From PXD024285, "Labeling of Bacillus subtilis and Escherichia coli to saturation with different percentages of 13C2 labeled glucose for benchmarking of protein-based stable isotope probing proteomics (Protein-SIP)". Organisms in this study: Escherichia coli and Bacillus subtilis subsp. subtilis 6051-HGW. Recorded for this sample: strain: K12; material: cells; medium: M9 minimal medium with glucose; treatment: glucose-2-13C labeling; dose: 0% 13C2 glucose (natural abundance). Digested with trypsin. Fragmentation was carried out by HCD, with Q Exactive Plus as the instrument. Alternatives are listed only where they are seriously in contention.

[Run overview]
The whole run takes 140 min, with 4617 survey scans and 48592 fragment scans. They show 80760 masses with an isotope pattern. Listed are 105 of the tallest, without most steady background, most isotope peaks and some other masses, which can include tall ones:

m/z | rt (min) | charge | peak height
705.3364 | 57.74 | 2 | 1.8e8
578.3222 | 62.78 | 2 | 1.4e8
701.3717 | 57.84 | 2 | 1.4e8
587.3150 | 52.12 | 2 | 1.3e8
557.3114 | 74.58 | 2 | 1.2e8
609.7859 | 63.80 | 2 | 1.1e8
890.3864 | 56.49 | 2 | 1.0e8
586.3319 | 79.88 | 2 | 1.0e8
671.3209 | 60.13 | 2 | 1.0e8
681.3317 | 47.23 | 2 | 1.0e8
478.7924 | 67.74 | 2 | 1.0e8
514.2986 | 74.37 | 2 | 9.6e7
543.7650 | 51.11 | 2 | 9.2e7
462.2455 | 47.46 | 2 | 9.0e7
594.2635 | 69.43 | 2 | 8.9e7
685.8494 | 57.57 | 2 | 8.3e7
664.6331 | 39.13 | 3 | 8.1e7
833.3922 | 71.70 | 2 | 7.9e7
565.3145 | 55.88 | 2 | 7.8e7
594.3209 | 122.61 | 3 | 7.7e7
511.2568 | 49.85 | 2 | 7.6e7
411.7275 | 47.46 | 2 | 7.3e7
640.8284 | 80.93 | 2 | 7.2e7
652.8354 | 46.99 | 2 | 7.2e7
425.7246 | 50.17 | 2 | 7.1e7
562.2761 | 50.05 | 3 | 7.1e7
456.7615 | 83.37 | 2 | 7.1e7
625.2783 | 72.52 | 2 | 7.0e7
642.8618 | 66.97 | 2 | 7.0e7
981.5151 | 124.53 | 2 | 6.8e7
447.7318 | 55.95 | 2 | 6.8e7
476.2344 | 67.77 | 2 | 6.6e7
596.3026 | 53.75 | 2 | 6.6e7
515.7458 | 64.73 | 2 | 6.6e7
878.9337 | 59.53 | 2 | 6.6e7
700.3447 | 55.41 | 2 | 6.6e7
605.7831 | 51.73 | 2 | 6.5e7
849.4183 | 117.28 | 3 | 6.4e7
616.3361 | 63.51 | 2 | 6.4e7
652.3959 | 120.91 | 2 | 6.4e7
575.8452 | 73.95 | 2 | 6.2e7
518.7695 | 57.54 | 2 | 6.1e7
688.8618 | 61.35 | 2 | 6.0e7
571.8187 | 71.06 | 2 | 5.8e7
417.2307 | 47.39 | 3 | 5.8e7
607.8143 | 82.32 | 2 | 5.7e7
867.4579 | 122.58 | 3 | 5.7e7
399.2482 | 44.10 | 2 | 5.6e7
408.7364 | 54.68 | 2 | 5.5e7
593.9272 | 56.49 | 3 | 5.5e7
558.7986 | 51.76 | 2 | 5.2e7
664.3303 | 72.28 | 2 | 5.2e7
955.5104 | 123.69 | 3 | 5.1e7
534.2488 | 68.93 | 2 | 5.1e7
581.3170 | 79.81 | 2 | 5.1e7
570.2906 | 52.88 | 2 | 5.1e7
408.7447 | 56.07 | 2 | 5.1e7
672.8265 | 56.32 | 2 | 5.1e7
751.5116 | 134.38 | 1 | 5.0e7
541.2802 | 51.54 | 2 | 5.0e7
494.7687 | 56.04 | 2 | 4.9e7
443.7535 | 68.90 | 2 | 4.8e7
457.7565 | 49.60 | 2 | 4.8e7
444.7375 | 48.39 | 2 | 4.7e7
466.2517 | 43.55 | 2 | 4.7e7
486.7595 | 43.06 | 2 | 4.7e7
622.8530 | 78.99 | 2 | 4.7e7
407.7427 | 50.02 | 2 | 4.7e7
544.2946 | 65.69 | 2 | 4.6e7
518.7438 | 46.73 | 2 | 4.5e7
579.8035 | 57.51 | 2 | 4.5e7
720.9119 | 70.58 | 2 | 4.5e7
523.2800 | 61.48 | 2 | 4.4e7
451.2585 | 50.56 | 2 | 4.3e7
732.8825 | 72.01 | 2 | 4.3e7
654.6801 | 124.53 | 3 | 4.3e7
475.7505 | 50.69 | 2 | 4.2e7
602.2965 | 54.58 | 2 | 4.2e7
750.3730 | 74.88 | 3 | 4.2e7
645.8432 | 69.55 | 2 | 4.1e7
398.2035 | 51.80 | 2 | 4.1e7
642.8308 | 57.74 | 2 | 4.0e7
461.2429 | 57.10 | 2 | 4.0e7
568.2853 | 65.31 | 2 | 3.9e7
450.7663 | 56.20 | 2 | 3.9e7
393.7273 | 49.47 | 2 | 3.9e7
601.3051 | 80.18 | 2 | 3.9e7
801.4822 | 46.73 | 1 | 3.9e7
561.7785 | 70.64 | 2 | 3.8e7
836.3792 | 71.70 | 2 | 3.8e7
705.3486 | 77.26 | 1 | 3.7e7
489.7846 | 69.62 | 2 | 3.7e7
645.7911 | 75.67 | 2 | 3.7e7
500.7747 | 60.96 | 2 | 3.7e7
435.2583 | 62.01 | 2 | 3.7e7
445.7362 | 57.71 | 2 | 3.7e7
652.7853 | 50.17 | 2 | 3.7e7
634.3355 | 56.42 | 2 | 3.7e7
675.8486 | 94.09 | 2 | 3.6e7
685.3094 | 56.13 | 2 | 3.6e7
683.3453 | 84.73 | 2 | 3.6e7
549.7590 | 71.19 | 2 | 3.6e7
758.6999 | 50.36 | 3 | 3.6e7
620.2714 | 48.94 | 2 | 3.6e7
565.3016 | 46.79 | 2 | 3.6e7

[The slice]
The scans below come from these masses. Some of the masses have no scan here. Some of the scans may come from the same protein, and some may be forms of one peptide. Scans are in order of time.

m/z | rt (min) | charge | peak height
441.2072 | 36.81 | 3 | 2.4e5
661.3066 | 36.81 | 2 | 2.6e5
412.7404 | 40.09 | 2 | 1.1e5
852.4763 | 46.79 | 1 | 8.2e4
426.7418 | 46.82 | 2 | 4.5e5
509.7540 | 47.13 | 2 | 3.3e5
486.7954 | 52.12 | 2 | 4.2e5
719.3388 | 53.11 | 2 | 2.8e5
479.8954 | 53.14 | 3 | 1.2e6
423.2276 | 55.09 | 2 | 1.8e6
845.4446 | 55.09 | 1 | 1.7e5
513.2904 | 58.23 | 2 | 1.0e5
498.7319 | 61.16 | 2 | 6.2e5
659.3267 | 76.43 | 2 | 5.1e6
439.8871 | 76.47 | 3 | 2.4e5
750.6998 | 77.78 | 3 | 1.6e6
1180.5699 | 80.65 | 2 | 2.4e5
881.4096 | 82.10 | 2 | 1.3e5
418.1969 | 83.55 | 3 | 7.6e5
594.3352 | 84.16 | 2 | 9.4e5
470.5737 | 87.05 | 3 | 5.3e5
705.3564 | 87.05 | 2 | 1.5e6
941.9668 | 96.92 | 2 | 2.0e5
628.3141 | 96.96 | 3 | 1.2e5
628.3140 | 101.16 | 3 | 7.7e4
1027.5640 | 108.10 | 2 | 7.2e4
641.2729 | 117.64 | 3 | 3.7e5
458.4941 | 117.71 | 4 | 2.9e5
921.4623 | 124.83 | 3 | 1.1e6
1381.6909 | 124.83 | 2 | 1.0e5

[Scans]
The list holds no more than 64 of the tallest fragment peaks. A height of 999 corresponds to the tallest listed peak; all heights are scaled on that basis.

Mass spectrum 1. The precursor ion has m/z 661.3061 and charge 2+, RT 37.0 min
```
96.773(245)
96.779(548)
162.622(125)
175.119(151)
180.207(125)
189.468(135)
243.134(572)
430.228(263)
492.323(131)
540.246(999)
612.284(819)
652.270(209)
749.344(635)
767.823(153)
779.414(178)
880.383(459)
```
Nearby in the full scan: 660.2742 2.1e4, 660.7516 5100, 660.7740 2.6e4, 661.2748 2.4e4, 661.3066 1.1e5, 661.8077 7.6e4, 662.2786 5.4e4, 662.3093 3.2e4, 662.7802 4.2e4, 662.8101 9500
Annotation: [(175.119, "y1 +R"), (612.284, "y6"), (749.344, "y7 +H"), (880.383, "y8 +M"), (540.246, "y10(2+) +AQ"), (243.134, "b2 +IE")]
Leading candidate: IEAQMHGGGHER
Estimated confidence: 90%
Could also be: none in contention
Source protein: Cysteine desulfurase IscS (iscS, P0A6B9)

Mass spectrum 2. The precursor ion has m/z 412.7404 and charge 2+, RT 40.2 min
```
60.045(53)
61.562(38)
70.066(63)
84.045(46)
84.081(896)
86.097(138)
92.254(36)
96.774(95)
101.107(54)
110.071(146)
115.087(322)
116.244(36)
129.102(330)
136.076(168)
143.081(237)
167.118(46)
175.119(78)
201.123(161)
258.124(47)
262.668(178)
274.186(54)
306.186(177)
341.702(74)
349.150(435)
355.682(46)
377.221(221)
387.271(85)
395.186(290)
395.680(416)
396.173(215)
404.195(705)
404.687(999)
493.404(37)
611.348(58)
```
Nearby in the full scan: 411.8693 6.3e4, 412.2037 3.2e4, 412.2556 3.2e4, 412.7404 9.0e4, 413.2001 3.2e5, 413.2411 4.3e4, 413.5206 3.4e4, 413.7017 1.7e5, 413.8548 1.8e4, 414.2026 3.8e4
Annotation: [(175.119, "y1 +R"), (274.186, "y2 +V"), (387.271, "y3 +L"), (262.668, "y4(2+) +H"), (306.186, "y5(2+) +S"), (341.702, "y6(2+) +A"), (377.221, "y7(2+) +A"), (143.081, "b2 +AA"), (115.087, "a2"), (60.045, "immonium S"), (86.097, "immonium L/I"), (110.071, "immonium H")]
Leading candidate: AAASHLVR
Estimated confidence: 99%
Could also be: none in contention
Source protein: 7alpha-hydroxysteroid dehydrogenase (hdhA, P0AET9)

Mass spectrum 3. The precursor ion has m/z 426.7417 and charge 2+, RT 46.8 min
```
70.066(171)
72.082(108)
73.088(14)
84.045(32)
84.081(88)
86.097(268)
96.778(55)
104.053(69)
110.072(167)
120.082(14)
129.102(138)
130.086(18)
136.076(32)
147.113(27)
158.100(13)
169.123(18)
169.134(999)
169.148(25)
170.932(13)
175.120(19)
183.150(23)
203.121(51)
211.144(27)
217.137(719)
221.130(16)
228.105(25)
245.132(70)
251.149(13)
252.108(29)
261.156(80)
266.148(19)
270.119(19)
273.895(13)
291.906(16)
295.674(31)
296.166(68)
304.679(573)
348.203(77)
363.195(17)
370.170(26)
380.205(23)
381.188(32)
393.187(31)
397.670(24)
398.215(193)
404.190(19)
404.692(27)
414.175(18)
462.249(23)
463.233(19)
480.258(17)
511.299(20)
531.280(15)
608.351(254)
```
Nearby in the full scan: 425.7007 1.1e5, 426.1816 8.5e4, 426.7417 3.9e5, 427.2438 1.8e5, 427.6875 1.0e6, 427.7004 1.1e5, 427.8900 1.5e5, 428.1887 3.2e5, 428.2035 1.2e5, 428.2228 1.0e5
Annotation: [(147.113, "y1 +K"), (261.156, "y2 +N"), (398.215, "y3 +H"), (511.299, "y4 +L"), (608.351, "y5 +P"), (304.679, "y5(2+)"), (245.132, "b2 +LM"), (129.102, "y1-H2O"), (130.086, "y1-NH3"), (380.205, "y3-H2O"), (381.188, "y3-NH3"), (296.166, "y5-NH3(2+)"), (217.137, "a2"), (183.150, "internal-PL-CO"), (211.144, "internal-PL"), (251.149, "internal-LH"), (252.108, "internal-HN"), (348.203, "internal-PLH"), (462.249, "internal-PLHN"), (70.066, "immonium P"), (84.081, "immonium K-NH3"), (86.097, "immonium L/I"), (104.053, "immonium M"), (110.072, "immonium H")]
Leading candidate: LMPLHNK
Estimated confidence: 99%
Could also be: none in contention
Source protein: 4-hydroxy-tetrahydrodipicolinate synthase (dapA, P63944)

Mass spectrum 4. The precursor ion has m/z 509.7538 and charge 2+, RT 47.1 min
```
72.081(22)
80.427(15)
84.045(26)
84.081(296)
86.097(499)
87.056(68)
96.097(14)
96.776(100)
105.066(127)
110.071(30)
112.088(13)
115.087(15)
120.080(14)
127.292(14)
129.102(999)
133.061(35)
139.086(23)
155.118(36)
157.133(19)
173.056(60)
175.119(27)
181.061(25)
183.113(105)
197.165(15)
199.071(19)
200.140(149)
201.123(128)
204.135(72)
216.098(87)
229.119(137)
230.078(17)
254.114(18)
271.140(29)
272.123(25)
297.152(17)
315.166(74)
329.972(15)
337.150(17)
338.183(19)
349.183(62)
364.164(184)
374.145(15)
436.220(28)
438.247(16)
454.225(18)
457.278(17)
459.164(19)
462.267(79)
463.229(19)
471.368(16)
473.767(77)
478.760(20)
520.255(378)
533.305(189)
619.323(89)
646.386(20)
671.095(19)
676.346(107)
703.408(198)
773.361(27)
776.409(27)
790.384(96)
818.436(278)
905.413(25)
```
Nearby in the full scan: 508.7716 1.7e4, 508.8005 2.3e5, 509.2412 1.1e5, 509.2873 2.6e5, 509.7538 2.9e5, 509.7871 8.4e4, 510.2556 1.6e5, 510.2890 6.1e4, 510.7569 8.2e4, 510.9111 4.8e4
Annotation: [(204.135, "y2 +GK"), (364.164, "y3 +C(cam)"), (463.229, "y4 +V"), (520.255, "y5 +G"), (619.323, "y6 +V"), (676.346, "y7 +G"), (790.384, "y8 +N"), (905.413, "y9 +D"), (229.119, "b2 +LD"), (129.102, "y1-H2O"), (773.361, "y8-NH3"), (201.123, "a2"), (315.166, "a3"), (271.140, "internal-NGV"), (72.081, "immonium V"), (84.081, "immonium K-NH3"), (86.097, "immonium L/I"), (87.056, "immonium N")]
Leading candidate: LDNGVGVC(cam)GK
Estimated confidence: 99%
Could also be: none in contention
Source protein: Metalloprotease TldD (tldD, P0AGG8)

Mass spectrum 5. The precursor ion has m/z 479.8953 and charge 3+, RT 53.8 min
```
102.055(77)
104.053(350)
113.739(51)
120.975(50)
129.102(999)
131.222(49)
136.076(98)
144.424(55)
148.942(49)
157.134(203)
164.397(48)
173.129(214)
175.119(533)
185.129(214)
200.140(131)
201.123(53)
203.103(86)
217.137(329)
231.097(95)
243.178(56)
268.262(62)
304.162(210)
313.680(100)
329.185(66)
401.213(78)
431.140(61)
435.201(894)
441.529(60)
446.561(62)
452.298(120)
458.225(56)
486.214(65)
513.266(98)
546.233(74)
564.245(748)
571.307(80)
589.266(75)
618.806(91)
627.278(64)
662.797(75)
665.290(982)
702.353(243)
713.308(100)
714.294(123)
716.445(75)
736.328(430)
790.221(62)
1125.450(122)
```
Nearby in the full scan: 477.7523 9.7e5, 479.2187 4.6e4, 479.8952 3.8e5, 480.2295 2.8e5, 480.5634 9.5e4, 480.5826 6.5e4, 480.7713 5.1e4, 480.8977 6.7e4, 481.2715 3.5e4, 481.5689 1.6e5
Annotation: [(175.119, "y1 +R"), (304.162, "y2 +E"), (435.201, "y3 +M"), (564.245, "y4 +E"), (665.290, "y5 +T"), (736.328, "y6 +A"), (1125.450, "y9 +EEM"), (627.278, "y10(2+) +K"), (662.797, "y11(2+) +A"), (185.129, "b2 +IA"), (571.307, "b5 +KEE"), (702.353, "b6 +M"), (546.233, "y4-H2O"), (157.134, "a2"), (200.140, "internal-AK"), (203.103, "internal-TE-CO"), (231.097, "internal-TE"), (458.225, "internal-AKEE"), (102.055, "immonium E"), (104.053, "immonium M")]
Leading candidate: IAKEEMATEMER
Estimated confidence: 99%
Could also be: none in contention
Source protein: Cysteine desulfurase IscS (iscS, P0A6B9)

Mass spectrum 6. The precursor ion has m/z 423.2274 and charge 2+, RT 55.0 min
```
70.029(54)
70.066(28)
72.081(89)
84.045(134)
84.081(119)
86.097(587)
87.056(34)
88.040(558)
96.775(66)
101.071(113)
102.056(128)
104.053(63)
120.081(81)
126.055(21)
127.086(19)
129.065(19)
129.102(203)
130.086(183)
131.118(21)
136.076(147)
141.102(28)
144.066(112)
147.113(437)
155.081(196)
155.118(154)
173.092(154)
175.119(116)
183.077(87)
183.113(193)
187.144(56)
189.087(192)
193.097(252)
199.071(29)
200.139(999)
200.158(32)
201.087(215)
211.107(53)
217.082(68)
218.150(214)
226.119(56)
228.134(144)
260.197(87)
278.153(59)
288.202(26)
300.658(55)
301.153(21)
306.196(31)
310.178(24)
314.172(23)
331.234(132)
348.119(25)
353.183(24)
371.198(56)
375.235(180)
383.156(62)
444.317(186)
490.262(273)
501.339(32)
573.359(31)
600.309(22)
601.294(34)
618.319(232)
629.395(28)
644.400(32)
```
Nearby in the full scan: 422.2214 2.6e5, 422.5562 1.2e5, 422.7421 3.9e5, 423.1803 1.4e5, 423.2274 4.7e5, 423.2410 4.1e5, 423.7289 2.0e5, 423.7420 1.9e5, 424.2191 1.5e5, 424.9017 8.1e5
Annotation: [(175.119, "y1 +R"), (288.202, "y2 +L"), (375.235, "y3 +S"), (490.262, "y4 +D"), (618.319, "y5 +Q"), (228.134, "b2 +NL"), (600.309, "y5-H2O"), (601.294, "y5-NH3"), (300.658, "y5-H2O(2+)"), (301.153, "y5-NH3(2+)"), (211.107, "b2-NH3"), (87.056, "a1"), (200.139, "a2"), (84.045, "immonium Q-NH3"), (86.097, "immonium L/I"), (88.040, "immonium D"), (101.071, "immonium Q")]
Leading candidate: NLQDSLR
Estimated confidence: 99%
Could also be: none in contention
Source protein: Chain length determinant protein (wzzB, P76372)
Probably co-isolated: EAAEILAK, charge 2, m/z 422.74; its peaks: y1 147.113, b2 201.087, y2 218.150, y3 331.234, y4 444.317, y5 573.359, y6 644.400

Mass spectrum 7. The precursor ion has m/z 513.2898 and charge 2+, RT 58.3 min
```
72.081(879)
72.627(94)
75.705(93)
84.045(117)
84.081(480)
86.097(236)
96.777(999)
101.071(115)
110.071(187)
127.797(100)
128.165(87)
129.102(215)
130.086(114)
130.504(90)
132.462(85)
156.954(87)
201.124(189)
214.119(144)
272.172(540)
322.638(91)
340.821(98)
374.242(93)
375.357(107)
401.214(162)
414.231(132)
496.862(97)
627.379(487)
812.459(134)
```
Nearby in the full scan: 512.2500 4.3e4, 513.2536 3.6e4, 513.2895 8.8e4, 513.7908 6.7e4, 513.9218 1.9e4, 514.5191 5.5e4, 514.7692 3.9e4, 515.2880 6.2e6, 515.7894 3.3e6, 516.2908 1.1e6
Annotation: [(272.172, "y2 +PR"), (401.214, "y3 +E"), (627.379, "y5 +LI"), (812.459, "y7 +GQ"), (214.119, "b2 +VN"), (72.081, "immonium V"), (84.045, "immonium E-H2O"), (86.097, "immonium L/I"), (101.071, "immonium Q")]
Leading candidate: VNGQLIEPR
Estimated confidence: 99%
Could also be: none in contention
Source protein: Dual-specificity RNA pseudouridine synthase RluF (rluF, Q8X4L9)

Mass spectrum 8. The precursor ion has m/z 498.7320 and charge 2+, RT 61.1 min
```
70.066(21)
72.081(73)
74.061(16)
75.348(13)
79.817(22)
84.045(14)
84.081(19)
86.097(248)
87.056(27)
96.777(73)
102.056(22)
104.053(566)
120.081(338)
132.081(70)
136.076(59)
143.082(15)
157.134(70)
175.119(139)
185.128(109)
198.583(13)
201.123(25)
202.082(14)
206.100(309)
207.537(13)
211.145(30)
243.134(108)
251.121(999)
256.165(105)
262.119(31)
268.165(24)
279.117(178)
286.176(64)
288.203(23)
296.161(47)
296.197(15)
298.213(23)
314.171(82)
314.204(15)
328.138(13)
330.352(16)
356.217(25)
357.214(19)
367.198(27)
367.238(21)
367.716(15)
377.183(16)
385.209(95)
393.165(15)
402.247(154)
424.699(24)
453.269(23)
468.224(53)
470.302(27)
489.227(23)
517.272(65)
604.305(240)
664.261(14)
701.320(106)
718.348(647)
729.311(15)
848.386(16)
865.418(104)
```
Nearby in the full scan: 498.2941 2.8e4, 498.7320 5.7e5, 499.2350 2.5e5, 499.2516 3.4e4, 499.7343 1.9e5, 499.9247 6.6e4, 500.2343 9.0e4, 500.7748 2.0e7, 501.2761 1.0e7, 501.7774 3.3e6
Annotation: [(175.119, "y1 +R"), (288.203, "y2 +L"), (402.247, "y3 +N"), (517.272, "y4 +D"), (604.305, "y5 +S"), (718.348, "y6 +N"), (865.418, "y7 +F"), (279.117, "b2 +MF"), (701.320, "y6-NH3"), (848.386, "y7-NH3"), (424.699, "y7-NH3(2+)"), (251.121, "a2"), (202.082, "internal-NS"), (262.119, "internal-FN"), (86.097, "immonium L/I"), (87.056, "immonium N"), (104.053, "immonium M"), (120.081, "immonium F")]
Leading candidate: MFNSDNLR
Estimated confidence: 99%
Could also be: none in contention
Source protein: 7alpha-hydroxysteroid dehydrogenase (hdhA, P0AET9)

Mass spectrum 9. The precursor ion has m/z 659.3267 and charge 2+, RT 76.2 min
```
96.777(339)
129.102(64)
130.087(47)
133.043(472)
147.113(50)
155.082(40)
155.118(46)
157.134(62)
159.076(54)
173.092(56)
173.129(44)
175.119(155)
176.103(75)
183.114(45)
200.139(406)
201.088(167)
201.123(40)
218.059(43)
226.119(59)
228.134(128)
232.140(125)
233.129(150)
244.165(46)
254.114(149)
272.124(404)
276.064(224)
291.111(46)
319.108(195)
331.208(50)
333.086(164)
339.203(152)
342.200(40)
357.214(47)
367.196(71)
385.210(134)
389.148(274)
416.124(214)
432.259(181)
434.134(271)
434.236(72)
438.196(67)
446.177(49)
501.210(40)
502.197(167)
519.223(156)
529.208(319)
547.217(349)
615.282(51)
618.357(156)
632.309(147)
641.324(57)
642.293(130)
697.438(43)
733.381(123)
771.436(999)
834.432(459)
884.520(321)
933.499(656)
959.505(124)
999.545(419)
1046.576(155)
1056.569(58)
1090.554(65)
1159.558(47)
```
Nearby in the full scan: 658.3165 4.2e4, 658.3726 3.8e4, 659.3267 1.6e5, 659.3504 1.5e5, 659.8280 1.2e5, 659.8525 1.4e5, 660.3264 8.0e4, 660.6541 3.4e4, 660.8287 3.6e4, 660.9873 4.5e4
Annotation: [(175.119, "y1 +R"), (232.140, "y2 +G"), (331.208, "y3 +V"), (432.259, "y4 +T"), (771.436, "y7 +LPE"), (884.520, "y8 +L"), (999.545, "y9 +D"), (159.076, "b2 +TG"), (319.108, "b3 +C(cam)"), (434.134, "b4 +D"), (547.217, "b5 +L"), (641.324, "y6-NH3"), (416.124, "b4-H2O"), (529.208, "b5-H2O"), (642.293, "b6-H2O"), (291.111, "a3"), (519.223, "a5"), (333.086, "internal-GC(cam)D"), (342.200, "internal-DLL"), (389.148, "internal-C(cam)DL"), (133.043, "immonium C(cam)")]
Leading candidate: TGC(cam)DLLPETVGR
Estimated confidence: 99%
Could also be: none in contention
Source protein: 4-hydroxy-tetrahydrodipicolinate synthase (dapA, P63944)
Probably co-isolated: EAAIVTDIAGTTR, charge 2, m/z 659.35; its peaks: b2 201.088, b3 272.124, b4 385.210, y4 434.236, y6 618.357, y7 733.381, y8 834.432, y9 933.499, y10 1046.576

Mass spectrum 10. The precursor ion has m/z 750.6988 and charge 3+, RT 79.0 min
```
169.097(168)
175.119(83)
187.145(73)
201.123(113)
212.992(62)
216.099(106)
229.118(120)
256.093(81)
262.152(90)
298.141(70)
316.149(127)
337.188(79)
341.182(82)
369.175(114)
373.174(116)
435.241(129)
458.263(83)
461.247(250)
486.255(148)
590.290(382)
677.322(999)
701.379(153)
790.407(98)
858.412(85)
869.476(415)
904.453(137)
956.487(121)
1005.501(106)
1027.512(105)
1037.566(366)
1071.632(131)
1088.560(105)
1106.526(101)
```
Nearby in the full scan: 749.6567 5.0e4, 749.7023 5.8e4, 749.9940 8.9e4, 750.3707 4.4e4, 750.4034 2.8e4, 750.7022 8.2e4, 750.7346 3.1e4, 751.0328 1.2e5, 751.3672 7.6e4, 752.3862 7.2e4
Annotation: -
Leading candidate: none found

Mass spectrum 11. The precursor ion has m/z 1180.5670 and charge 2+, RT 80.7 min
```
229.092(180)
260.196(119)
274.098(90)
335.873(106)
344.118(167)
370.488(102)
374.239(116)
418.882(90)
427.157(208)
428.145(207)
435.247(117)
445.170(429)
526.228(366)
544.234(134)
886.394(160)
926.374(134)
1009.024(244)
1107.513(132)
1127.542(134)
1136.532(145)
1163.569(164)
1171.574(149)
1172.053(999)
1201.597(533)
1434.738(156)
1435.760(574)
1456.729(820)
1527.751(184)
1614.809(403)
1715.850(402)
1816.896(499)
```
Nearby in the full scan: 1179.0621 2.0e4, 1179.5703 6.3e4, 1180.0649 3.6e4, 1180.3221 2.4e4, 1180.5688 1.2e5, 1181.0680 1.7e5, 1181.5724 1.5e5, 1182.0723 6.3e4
Annotation: -
Leading candidate: no peptide assigned

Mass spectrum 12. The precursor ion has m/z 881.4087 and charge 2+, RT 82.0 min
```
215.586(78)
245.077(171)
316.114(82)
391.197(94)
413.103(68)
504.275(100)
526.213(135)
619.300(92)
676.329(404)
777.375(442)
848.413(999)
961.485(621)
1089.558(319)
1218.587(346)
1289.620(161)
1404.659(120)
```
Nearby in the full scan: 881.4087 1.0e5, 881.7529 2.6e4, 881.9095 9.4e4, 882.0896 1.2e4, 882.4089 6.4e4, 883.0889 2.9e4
Annotation: [(391.197, "y3 +SER"), (504.275, "y4 +L"), (619.300, "y5 +D"), (676.329, "y6 +G"), (777.375, "y7 +T"), (848.413, "y8 +A"), (961.485, "y9 +L"), (1089.558, "y10 +Q"), (1218.587, "y11 +E"), (1289.620, "y12 +A"), (1404.659, "y13 +D"), (245.077, "b2 +ED"), (526.213, "b5-H2O"), (316.114, "internal-DAE")]
Leading candidate: EDIDAEQLATGDLSER
Estimated confidence: 99%
Could also be: none in contention
Source protein: Transcriptional regulator MraZ (mraZ, P65435)

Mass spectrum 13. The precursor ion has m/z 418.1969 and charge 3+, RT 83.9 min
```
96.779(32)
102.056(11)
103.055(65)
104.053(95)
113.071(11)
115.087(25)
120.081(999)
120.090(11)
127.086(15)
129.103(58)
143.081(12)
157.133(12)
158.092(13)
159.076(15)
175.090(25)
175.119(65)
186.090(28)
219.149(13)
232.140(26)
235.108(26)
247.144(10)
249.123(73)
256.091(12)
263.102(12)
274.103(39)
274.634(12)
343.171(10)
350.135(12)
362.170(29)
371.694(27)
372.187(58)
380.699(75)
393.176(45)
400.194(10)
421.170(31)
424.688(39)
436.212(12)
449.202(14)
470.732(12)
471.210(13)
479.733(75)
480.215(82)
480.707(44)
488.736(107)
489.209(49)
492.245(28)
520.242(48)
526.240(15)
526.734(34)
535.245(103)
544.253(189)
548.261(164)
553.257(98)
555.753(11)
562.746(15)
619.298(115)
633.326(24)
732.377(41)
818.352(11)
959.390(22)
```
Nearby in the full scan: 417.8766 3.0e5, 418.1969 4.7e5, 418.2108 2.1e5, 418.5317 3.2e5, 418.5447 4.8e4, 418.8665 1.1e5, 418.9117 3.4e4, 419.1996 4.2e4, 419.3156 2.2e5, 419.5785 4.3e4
Annotation: -
Leading candidate: not identified
Some peaks fit a peptide that may have been co-isolated: ASDFVLAMGQGR, charge 3, m/z 417.88; its peaks: b2 159.076, y1 175.119, y2 232.140, b3 274.103, b4 421.170, b5 520.242, y5 548.261, y6 619.298, b6 633.326, y7 732.377

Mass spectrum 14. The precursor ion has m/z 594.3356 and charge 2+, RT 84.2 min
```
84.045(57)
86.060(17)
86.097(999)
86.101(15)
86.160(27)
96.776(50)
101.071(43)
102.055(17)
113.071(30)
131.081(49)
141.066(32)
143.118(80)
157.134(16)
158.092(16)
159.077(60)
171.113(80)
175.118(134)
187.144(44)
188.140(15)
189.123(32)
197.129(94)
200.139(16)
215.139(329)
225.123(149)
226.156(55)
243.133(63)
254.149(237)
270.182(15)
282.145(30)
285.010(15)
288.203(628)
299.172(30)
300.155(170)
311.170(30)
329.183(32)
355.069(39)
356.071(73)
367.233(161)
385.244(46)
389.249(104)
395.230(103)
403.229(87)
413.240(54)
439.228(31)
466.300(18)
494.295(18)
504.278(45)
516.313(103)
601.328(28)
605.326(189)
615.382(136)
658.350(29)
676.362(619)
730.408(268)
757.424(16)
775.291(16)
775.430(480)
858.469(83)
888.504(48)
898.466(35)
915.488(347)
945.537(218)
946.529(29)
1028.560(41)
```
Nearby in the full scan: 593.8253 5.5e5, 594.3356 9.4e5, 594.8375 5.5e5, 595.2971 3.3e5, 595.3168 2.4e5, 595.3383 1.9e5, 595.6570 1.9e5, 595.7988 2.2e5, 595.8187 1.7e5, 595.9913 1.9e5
Annotation: [(175.118, "y1 +R"), (288.203, "y2 +L"), (389.249, "y3 +T"), (504.278, "y4 +D"), (605.326, "y5 +T"), (676.362, "y6 +A"), (775.430, "y7 +V"), (945.537, "y9 +GL"), (243.133, "b2 +EL"), (300.155, "b3 +G"), (413.240, "b4 +L"), (158.092, "y1-NH3"), (658.350, "y6-H2O"), (757.424, "y7-H2O"), (225.123, "b2-H2O"), (282.145, "b3-H2O"), (395.230, "b4-H2O"), (494.295, "b5-H2O"), (102.055, "a1"), (215.139, "a2"), (385.244, "a4"), (143.118, "internal-LG-CO"), (171.113, "internal-LG"), (270.182, "internal-GLV"), (84.045, "immonium E-H2O"), (86.097, "immonium L/I")]
Leading candidate: ELGLVATDTLR
Estimated confidence: 99%
Could also be: none in contention
Source protein: 4-hydroxy-tetrahydrodipicolinate synthase (dapA, P63944)
Probably co-isolated: GTLGQDVIDIR, charge 2, m/z 593.83; its peaks: b2 159.077, b4 329.183, y3 403.229, y4 516.313, y5 615.382, y6 730.408, y7 858.469, y8 915.488

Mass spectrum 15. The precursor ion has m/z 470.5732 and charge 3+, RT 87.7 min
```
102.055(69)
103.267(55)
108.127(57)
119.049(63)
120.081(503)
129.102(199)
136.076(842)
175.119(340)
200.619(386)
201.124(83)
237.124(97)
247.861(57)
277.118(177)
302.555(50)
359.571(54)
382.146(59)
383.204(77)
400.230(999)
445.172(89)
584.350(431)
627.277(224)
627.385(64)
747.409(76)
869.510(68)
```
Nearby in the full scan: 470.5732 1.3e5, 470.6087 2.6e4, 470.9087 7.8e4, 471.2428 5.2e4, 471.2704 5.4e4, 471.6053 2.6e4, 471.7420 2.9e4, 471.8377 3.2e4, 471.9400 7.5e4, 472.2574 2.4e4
Annotation: [(175.119, "y1 +R"), (400.230, "y3 +PQ"), (200.619, "y3(2+)"), (584.350, "y5 +LA"), (747.409, "y6 +Y"), (383.204, "y3-NH3"), (445.172, "b4-H2O"), (102.055, "a1"), (201.124, "internal-VT"), (277.118, "internal-FE"), (120.081, "immonium F"), (136.076, "immonium Y")]
Leading candidate: EGFEVTYLAPQR
Estimated confidence: 90%
Could also be: none in contention
Source protein: Cysteine desulfurase IscS (iscS, P0A6B9)

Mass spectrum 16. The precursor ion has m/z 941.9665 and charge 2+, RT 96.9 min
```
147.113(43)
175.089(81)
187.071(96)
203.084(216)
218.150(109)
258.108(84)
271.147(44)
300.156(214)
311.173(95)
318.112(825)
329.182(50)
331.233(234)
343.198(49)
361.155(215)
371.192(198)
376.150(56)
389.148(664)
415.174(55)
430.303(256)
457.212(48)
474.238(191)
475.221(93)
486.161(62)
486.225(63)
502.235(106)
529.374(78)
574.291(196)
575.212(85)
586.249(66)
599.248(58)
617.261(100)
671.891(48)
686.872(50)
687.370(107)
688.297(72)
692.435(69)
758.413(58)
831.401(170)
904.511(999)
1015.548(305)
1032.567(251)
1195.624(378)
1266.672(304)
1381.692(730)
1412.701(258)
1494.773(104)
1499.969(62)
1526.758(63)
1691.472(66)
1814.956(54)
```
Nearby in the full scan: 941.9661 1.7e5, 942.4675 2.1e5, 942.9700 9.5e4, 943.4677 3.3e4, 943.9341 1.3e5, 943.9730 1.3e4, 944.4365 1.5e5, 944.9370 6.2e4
Annotation: [(147.113, "y1 +K"), (218.150, "y2 +A"), (331.233, "y3 +L"), (430.303, "y4 +V"), (529.374, "y5 +V"), (692.435, "y6 +Y"), (904.511, "y8 +PD"), (1032.567, "y9 +Q"), (1195.624, "y10 +Y"), (1266.672, "y11 +A"), (1381.692, "y12 +D"), (1494.773, "y13 +I"), (203.084, "b2 +MA"), (318.112, "b3 +D"), (389.148, "b4 +A"), (502.235, "b5 +I"), (617.261, "b6 +D"), (688.297, "b7 +A"), (1015.548, "y9-NH3"), (599.248, "b6-H2O"), (175.089, "a2"), (361.155, "a4"), (474.238, "a5"), (187.071, "internal-AD"), (258.108, "internal-ADA"), (300.156, "internal-DAI"), (371.192, "internal-ADAI"), (376.150, "internal-PDY"), (475.221, "internal-PDYV"), (574.291, "internal-PDYVV"), (687.370, "internal-PDYVVL")]
Leading candidate: MADAIDAYQPDYVVLAK
Estimated confidence: 99%
Could also be: none in contention
Source protein: Formyltetrahydrofolate deformylase (purU, P37051)

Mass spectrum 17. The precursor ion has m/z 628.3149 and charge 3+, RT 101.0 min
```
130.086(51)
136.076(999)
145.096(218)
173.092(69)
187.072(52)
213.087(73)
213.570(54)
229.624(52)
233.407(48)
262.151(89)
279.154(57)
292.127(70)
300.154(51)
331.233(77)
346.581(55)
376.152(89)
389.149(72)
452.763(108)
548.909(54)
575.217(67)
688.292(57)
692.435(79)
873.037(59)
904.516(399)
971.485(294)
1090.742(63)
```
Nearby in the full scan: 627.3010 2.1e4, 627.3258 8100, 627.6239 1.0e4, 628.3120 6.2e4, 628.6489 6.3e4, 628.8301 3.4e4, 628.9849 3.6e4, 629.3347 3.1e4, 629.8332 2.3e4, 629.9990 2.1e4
Same neutral mass as scan 16, at another charge, but 4 min later. The peaks in common include that scan's b4, b7, y3, y6 and y8.
Annotation: [(331.233, "y3 +LAK"), (692.435, "y6 +YVV"), (904.516, "y8 +PD"), (452.763, "y8(2+)"), (389.149, "b4"), (688.292, "b7 +IDA"), (130.086, "y1-NH3"), (187.072, "internal-AD"), (213.087, "internal-PD"), (292.127, "internal-YQ"), (300.154, "internal-DAI"), (376.152, "internal-PDY"), (136.076, "immonium Y")]
Leading candidate: MADAIDAYQPDYVVLAK
Estimated confidence: 90%
Could also be: none in contention
Source protein: Formyltetrahydrofolate deformylase (purU, P37051)

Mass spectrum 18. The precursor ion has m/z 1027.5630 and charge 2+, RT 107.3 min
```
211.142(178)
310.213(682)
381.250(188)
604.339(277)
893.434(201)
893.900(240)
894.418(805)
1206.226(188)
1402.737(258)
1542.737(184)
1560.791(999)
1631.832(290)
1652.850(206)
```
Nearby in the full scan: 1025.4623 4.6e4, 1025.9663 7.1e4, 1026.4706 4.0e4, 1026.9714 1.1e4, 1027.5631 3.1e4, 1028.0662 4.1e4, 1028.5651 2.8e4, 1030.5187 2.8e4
Annotation: [(604.339, "y5"), (1402.737, "y14"), (1560.791, "y16 +GT"), (1631.832, "y17 +A"), (211.142, "b2 +IP"), (310.213, "b3 +V"), (381.250, "internal-PVIA")]
Leading candidate: IPVIAGTGANATAEAISLTQR
Estimated confidence: 90%
Could also be: none in contention
Source protein: 4-hydroxy-tetrahydrodipicolinate synthase (dapA, P63944)

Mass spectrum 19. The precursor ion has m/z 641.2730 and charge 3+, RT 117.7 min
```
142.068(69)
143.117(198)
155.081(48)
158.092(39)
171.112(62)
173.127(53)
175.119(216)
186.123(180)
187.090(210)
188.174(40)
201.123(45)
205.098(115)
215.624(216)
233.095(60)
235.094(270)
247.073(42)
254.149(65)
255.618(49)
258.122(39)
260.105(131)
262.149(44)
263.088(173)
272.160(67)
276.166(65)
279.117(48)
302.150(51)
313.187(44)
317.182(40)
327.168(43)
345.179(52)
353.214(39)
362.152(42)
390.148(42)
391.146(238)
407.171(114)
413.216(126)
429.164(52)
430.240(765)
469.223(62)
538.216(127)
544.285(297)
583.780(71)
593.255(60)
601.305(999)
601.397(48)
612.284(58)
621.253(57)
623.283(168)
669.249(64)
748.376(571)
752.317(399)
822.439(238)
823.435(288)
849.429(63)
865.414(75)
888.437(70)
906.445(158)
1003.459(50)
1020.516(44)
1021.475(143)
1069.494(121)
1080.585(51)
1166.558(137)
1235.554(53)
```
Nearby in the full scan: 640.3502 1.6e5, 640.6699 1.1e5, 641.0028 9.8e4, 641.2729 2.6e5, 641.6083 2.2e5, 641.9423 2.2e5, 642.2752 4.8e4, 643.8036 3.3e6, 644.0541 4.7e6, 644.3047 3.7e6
Annotation: [(175.119, "y1 +R"), (262.149, "y2 +S"), (430.240, "y4 +PA"), (215.624, "y4(2+)"), (544.285, "y5 +N"), (601.305, "y6 +G"), (748.376, "y7 +F"), (849.429, "y8 +T"), (906.445, "y9 +G"), (1021.475, "y10 +D"), (263.088, "b2 +MM"), (391.146, "b3 +Q"), (538.216, "b4 +F"), (669.249, "b5 +M"), (158.092, "y1-NH3"), (413.216, "y4-NH3"), (888.437, "y9-H2O"), (1003.459, "y10-H2O"), (1235.554, "y12-H2O"), (235.094, "a2"), (205.098, "internal-FG"), (233.095, "internal-MT"), (247.073, "internal-MD"), (260.105, "internal-MQ"), (279.117, "internal-FM")]
Leading candidate: MMQFMTMDGTFGNPASR
Estimated confidence: 99%
Could also be: none in contention
Source protein: Cysteine desulfurase IscS (iscS, P0A6B9)
Probably co-isolated: GITVNVVAPGFIETDMTR, charge 3, m/z 640.67; its peaks: b2 171.112, b3 272.160, y2 276.166, y5 623.283, y7 865.414, y9 1069.494, y10 1166.558

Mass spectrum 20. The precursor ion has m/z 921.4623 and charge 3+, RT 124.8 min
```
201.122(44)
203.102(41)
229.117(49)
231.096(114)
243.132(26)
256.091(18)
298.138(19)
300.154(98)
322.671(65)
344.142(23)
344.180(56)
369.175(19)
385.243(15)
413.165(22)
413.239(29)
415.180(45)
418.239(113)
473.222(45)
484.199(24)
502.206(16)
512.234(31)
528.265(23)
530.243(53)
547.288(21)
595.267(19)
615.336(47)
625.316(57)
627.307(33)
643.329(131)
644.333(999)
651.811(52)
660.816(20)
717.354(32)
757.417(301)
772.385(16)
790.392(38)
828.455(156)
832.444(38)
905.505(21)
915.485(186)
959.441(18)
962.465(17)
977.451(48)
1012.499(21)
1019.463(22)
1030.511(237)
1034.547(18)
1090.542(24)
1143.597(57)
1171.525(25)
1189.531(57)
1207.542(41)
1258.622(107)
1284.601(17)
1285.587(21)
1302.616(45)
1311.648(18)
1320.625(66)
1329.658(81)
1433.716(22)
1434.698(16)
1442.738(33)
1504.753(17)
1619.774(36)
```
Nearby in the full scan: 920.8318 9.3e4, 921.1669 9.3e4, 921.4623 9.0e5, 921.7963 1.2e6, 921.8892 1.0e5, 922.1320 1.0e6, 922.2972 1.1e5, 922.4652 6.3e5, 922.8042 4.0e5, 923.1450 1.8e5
Annotation: [(418.239, "y4"), (644.333, "y6 +PE"), (322.671, "y6(2+)"), (757.417, "y7 +L"), (828.455, "y8 +A"), (915.485, "y9 +S"), (1030.511, "y10 +D"), (1143.597, "y11 +L"), (1258.622, "y12 +D"), (1329.658, "y13 +A"), (1442.738, "y14 +L"), (231.096, "b2 +TE"), (344.180, "b3 +L"), (473.222, "b4 +E"), (530.243, "b5 +G"), (643.329, "b6 +I"), (790.392, "b7 +F"), (1019.463, "b9 +ND"), (1207.542, "b11 +ST"), (1320.625, "b12 +L"), (1433.716, "b13 +L"), (1504.753, "b14 +A"), (1619.774, "b15 +D"), (627.307, "y6-NH3"), (1012.499, "y10-H2O"), (1311.648, "y13-H2O"), (512.234, "b5-H2O"), (625.316, "b6-H2O"), (772.385, "b7-H2O"), (1189.531, "b11-H2O"), (1302.616, "b12-H2O"), (203.102, "a2"), (615.336, "a6"), (201.122, "internal-DL-CO"), (229.117, "internal-DL"), (243.132, "internal-EL"), (300.154, "internal-LEG"), (344.142, "internal-DLD"), (413.239, "internal-LEGI"), (415.180, "internal-ADLD")]
Leading candidate: TELEGIFNDSTLLADLDSALPEGSVR
Estimated confidence: 99%
Could also be: none in contention
Source protein: Formyltetrahydrofolate deformylase (purU, P37051)

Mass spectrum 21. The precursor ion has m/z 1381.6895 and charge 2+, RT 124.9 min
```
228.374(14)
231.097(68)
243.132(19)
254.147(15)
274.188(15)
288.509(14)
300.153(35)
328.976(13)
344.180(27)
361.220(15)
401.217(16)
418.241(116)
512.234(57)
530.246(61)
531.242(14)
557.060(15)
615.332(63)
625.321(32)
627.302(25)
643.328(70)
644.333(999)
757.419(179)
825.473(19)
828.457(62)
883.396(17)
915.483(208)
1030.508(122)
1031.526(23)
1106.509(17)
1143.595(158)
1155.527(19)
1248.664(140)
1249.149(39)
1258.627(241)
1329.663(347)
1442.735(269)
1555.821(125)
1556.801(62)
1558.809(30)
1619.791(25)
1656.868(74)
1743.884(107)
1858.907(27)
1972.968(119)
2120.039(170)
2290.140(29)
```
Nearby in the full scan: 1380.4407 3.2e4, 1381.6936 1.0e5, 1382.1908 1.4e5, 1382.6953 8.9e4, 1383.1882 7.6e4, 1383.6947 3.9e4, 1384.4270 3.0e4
The same neutral mass as scan 20, in a different charge state and at about the same time. The peaks in common include that scan's y7, y8, y9, y10, y11, y12, y13 and y14.
Annotation: [(274.188, "y2 +VR"), (361.220, "y3 +S"), (418.241, "y4 +G"), (644.333, "y6 +PE"), (757.419, "y7 +L"), (828.457, "y8 +A"), (915.483, "y9 +S"), (1030.508, "y10 +D"), (1143.595, "y11 +L"), (1258.627, "y12 +D"), (1329.663, "y13 +A"), (1442.735, "y14 +L"), (1555.821, "y15 +L"), (1656.868, "y16 +T"), (1743.884, "y17 +S"), (1858.907, "y18 +D"), (1972.968, "y19 +N"), (2120.039, "y20 +F"), (2290.140, "y22 +GI"), (231.097, "b2 +TE"), (344.180, "b3 +L"), (530.246, "b5 +EG"), (643.328, "b6 +I"), (1106.509, "b10"), (1619.791, "b15"), (401.217, "y4-NH3"), (627.302, "y6-NH3"), (512.234, "b5-H2O"), (625.321, "b6-H2O"), (615.332, "a6"), (243.132, "internal-EL"), (300.153, "internal-LEG")]
Leading candidate: TELEGIFNDSTLLADLDSALPEGSVR
Estimated confidence: 99%
Could also be: none in contention
Source protein: Formyltetrahydrofolate deformylase (purU, P37051)

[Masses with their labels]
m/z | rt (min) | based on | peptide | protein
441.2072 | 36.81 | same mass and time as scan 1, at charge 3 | IEAQMHGGGHER | iscS
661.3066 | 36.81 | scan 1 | IEAQMHGGGHER | iscS
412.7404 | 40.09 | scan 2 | AAASHLVR | hdhA
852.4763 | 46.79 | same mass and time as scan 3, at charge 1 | LMPLHNK | dapA
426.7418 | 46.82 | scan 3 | LMPLHNK | dapA
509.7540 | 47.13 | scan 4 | LDNGVGVC(cam)GK | tldD
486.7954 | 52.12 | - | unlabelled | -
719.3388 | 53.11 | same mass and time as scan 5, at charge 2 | IAKEEMATEMER | iscS
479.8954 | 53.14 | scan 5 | IAKEEMATEMER | iscS
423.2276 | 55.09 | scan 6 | NLQDSLR | wzzB
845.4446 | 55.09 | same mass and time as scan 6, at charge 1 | NLQDSLR | wzzB
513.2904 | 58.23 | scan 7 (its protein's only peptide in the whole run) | VNGQLIEPR | rluF (rests on one peptide)
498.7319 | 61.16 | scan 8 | MFNSDNLR | hdhA
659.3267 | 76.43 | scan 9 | TGC(cam)DLLPETVGR | dapA
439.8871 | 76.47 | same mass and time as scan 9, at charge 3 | TGC(cam)DLLPETVGR | dapA
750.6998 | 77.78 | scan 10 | unlabelled | -
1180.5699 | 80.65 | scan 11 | unlabelled | -
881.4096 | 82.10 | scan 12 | EDIDAEQLATGDLSER | mraZ
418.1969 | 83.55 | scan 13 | unlabelled | -
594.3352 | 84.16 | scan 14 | ELGLVATDTLR | dapA
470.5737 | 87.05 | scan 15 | EGFEVTYLAPQR | iscS
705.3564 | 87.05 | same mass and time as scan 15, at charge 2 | EGFEVTYLAPQR | iscS
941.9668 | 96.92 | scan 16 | MADAIDAYQPDYVVLAK | purU
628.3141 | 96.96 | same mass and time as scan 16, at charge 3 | MADAIDAYQPDYVVLAK | purU
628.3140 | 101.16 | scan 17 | MADAIDAYQPDYVVLAK | purU
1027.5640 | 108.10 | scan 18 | IPVIAGTGANATAEAISLTQR | dapA
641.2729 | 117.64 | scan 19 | MMQFMTMDGTFGNPASR | iscS
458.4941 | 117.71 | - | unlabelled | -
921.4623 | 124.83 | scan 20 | TELEGIFNDSTLLADLDSALPEGSVR | purU
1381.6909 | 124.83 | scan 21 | TELEGIFNDSTLLADLDSALPEGSVR | purU

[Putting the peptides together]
- Scans 1, 5, 15 and 19: 4 peptides of Cysteine desulfurase IscS (iscS, P0A6B9). These scans cover residues 23-39, 117-128, 226-237 and 258-269 of its 404 residues.
- Scans 2 and 8: 2 peptides of 7alpha-hydroxysteroid dehydrogenase (hdhA, P0AET9). These scans cover residues 1-8 and 164-171 of its 255 residues.
- Scans 3, 9, 14 and 18: 4 peptides of 4-hydroxy-tetrahydrodipicolinate synthase (dapA, P63944). These scans cover residues 71-91, 139-150, 236-242 and 258-268 of its 292 residues.
- Scans 16, 17, 20 and 21: 2 peptides of Formyltetrahydrofolate deformylase (purU, P37051). These scans cover residues 52-77 and 152-168 of its 280 residues.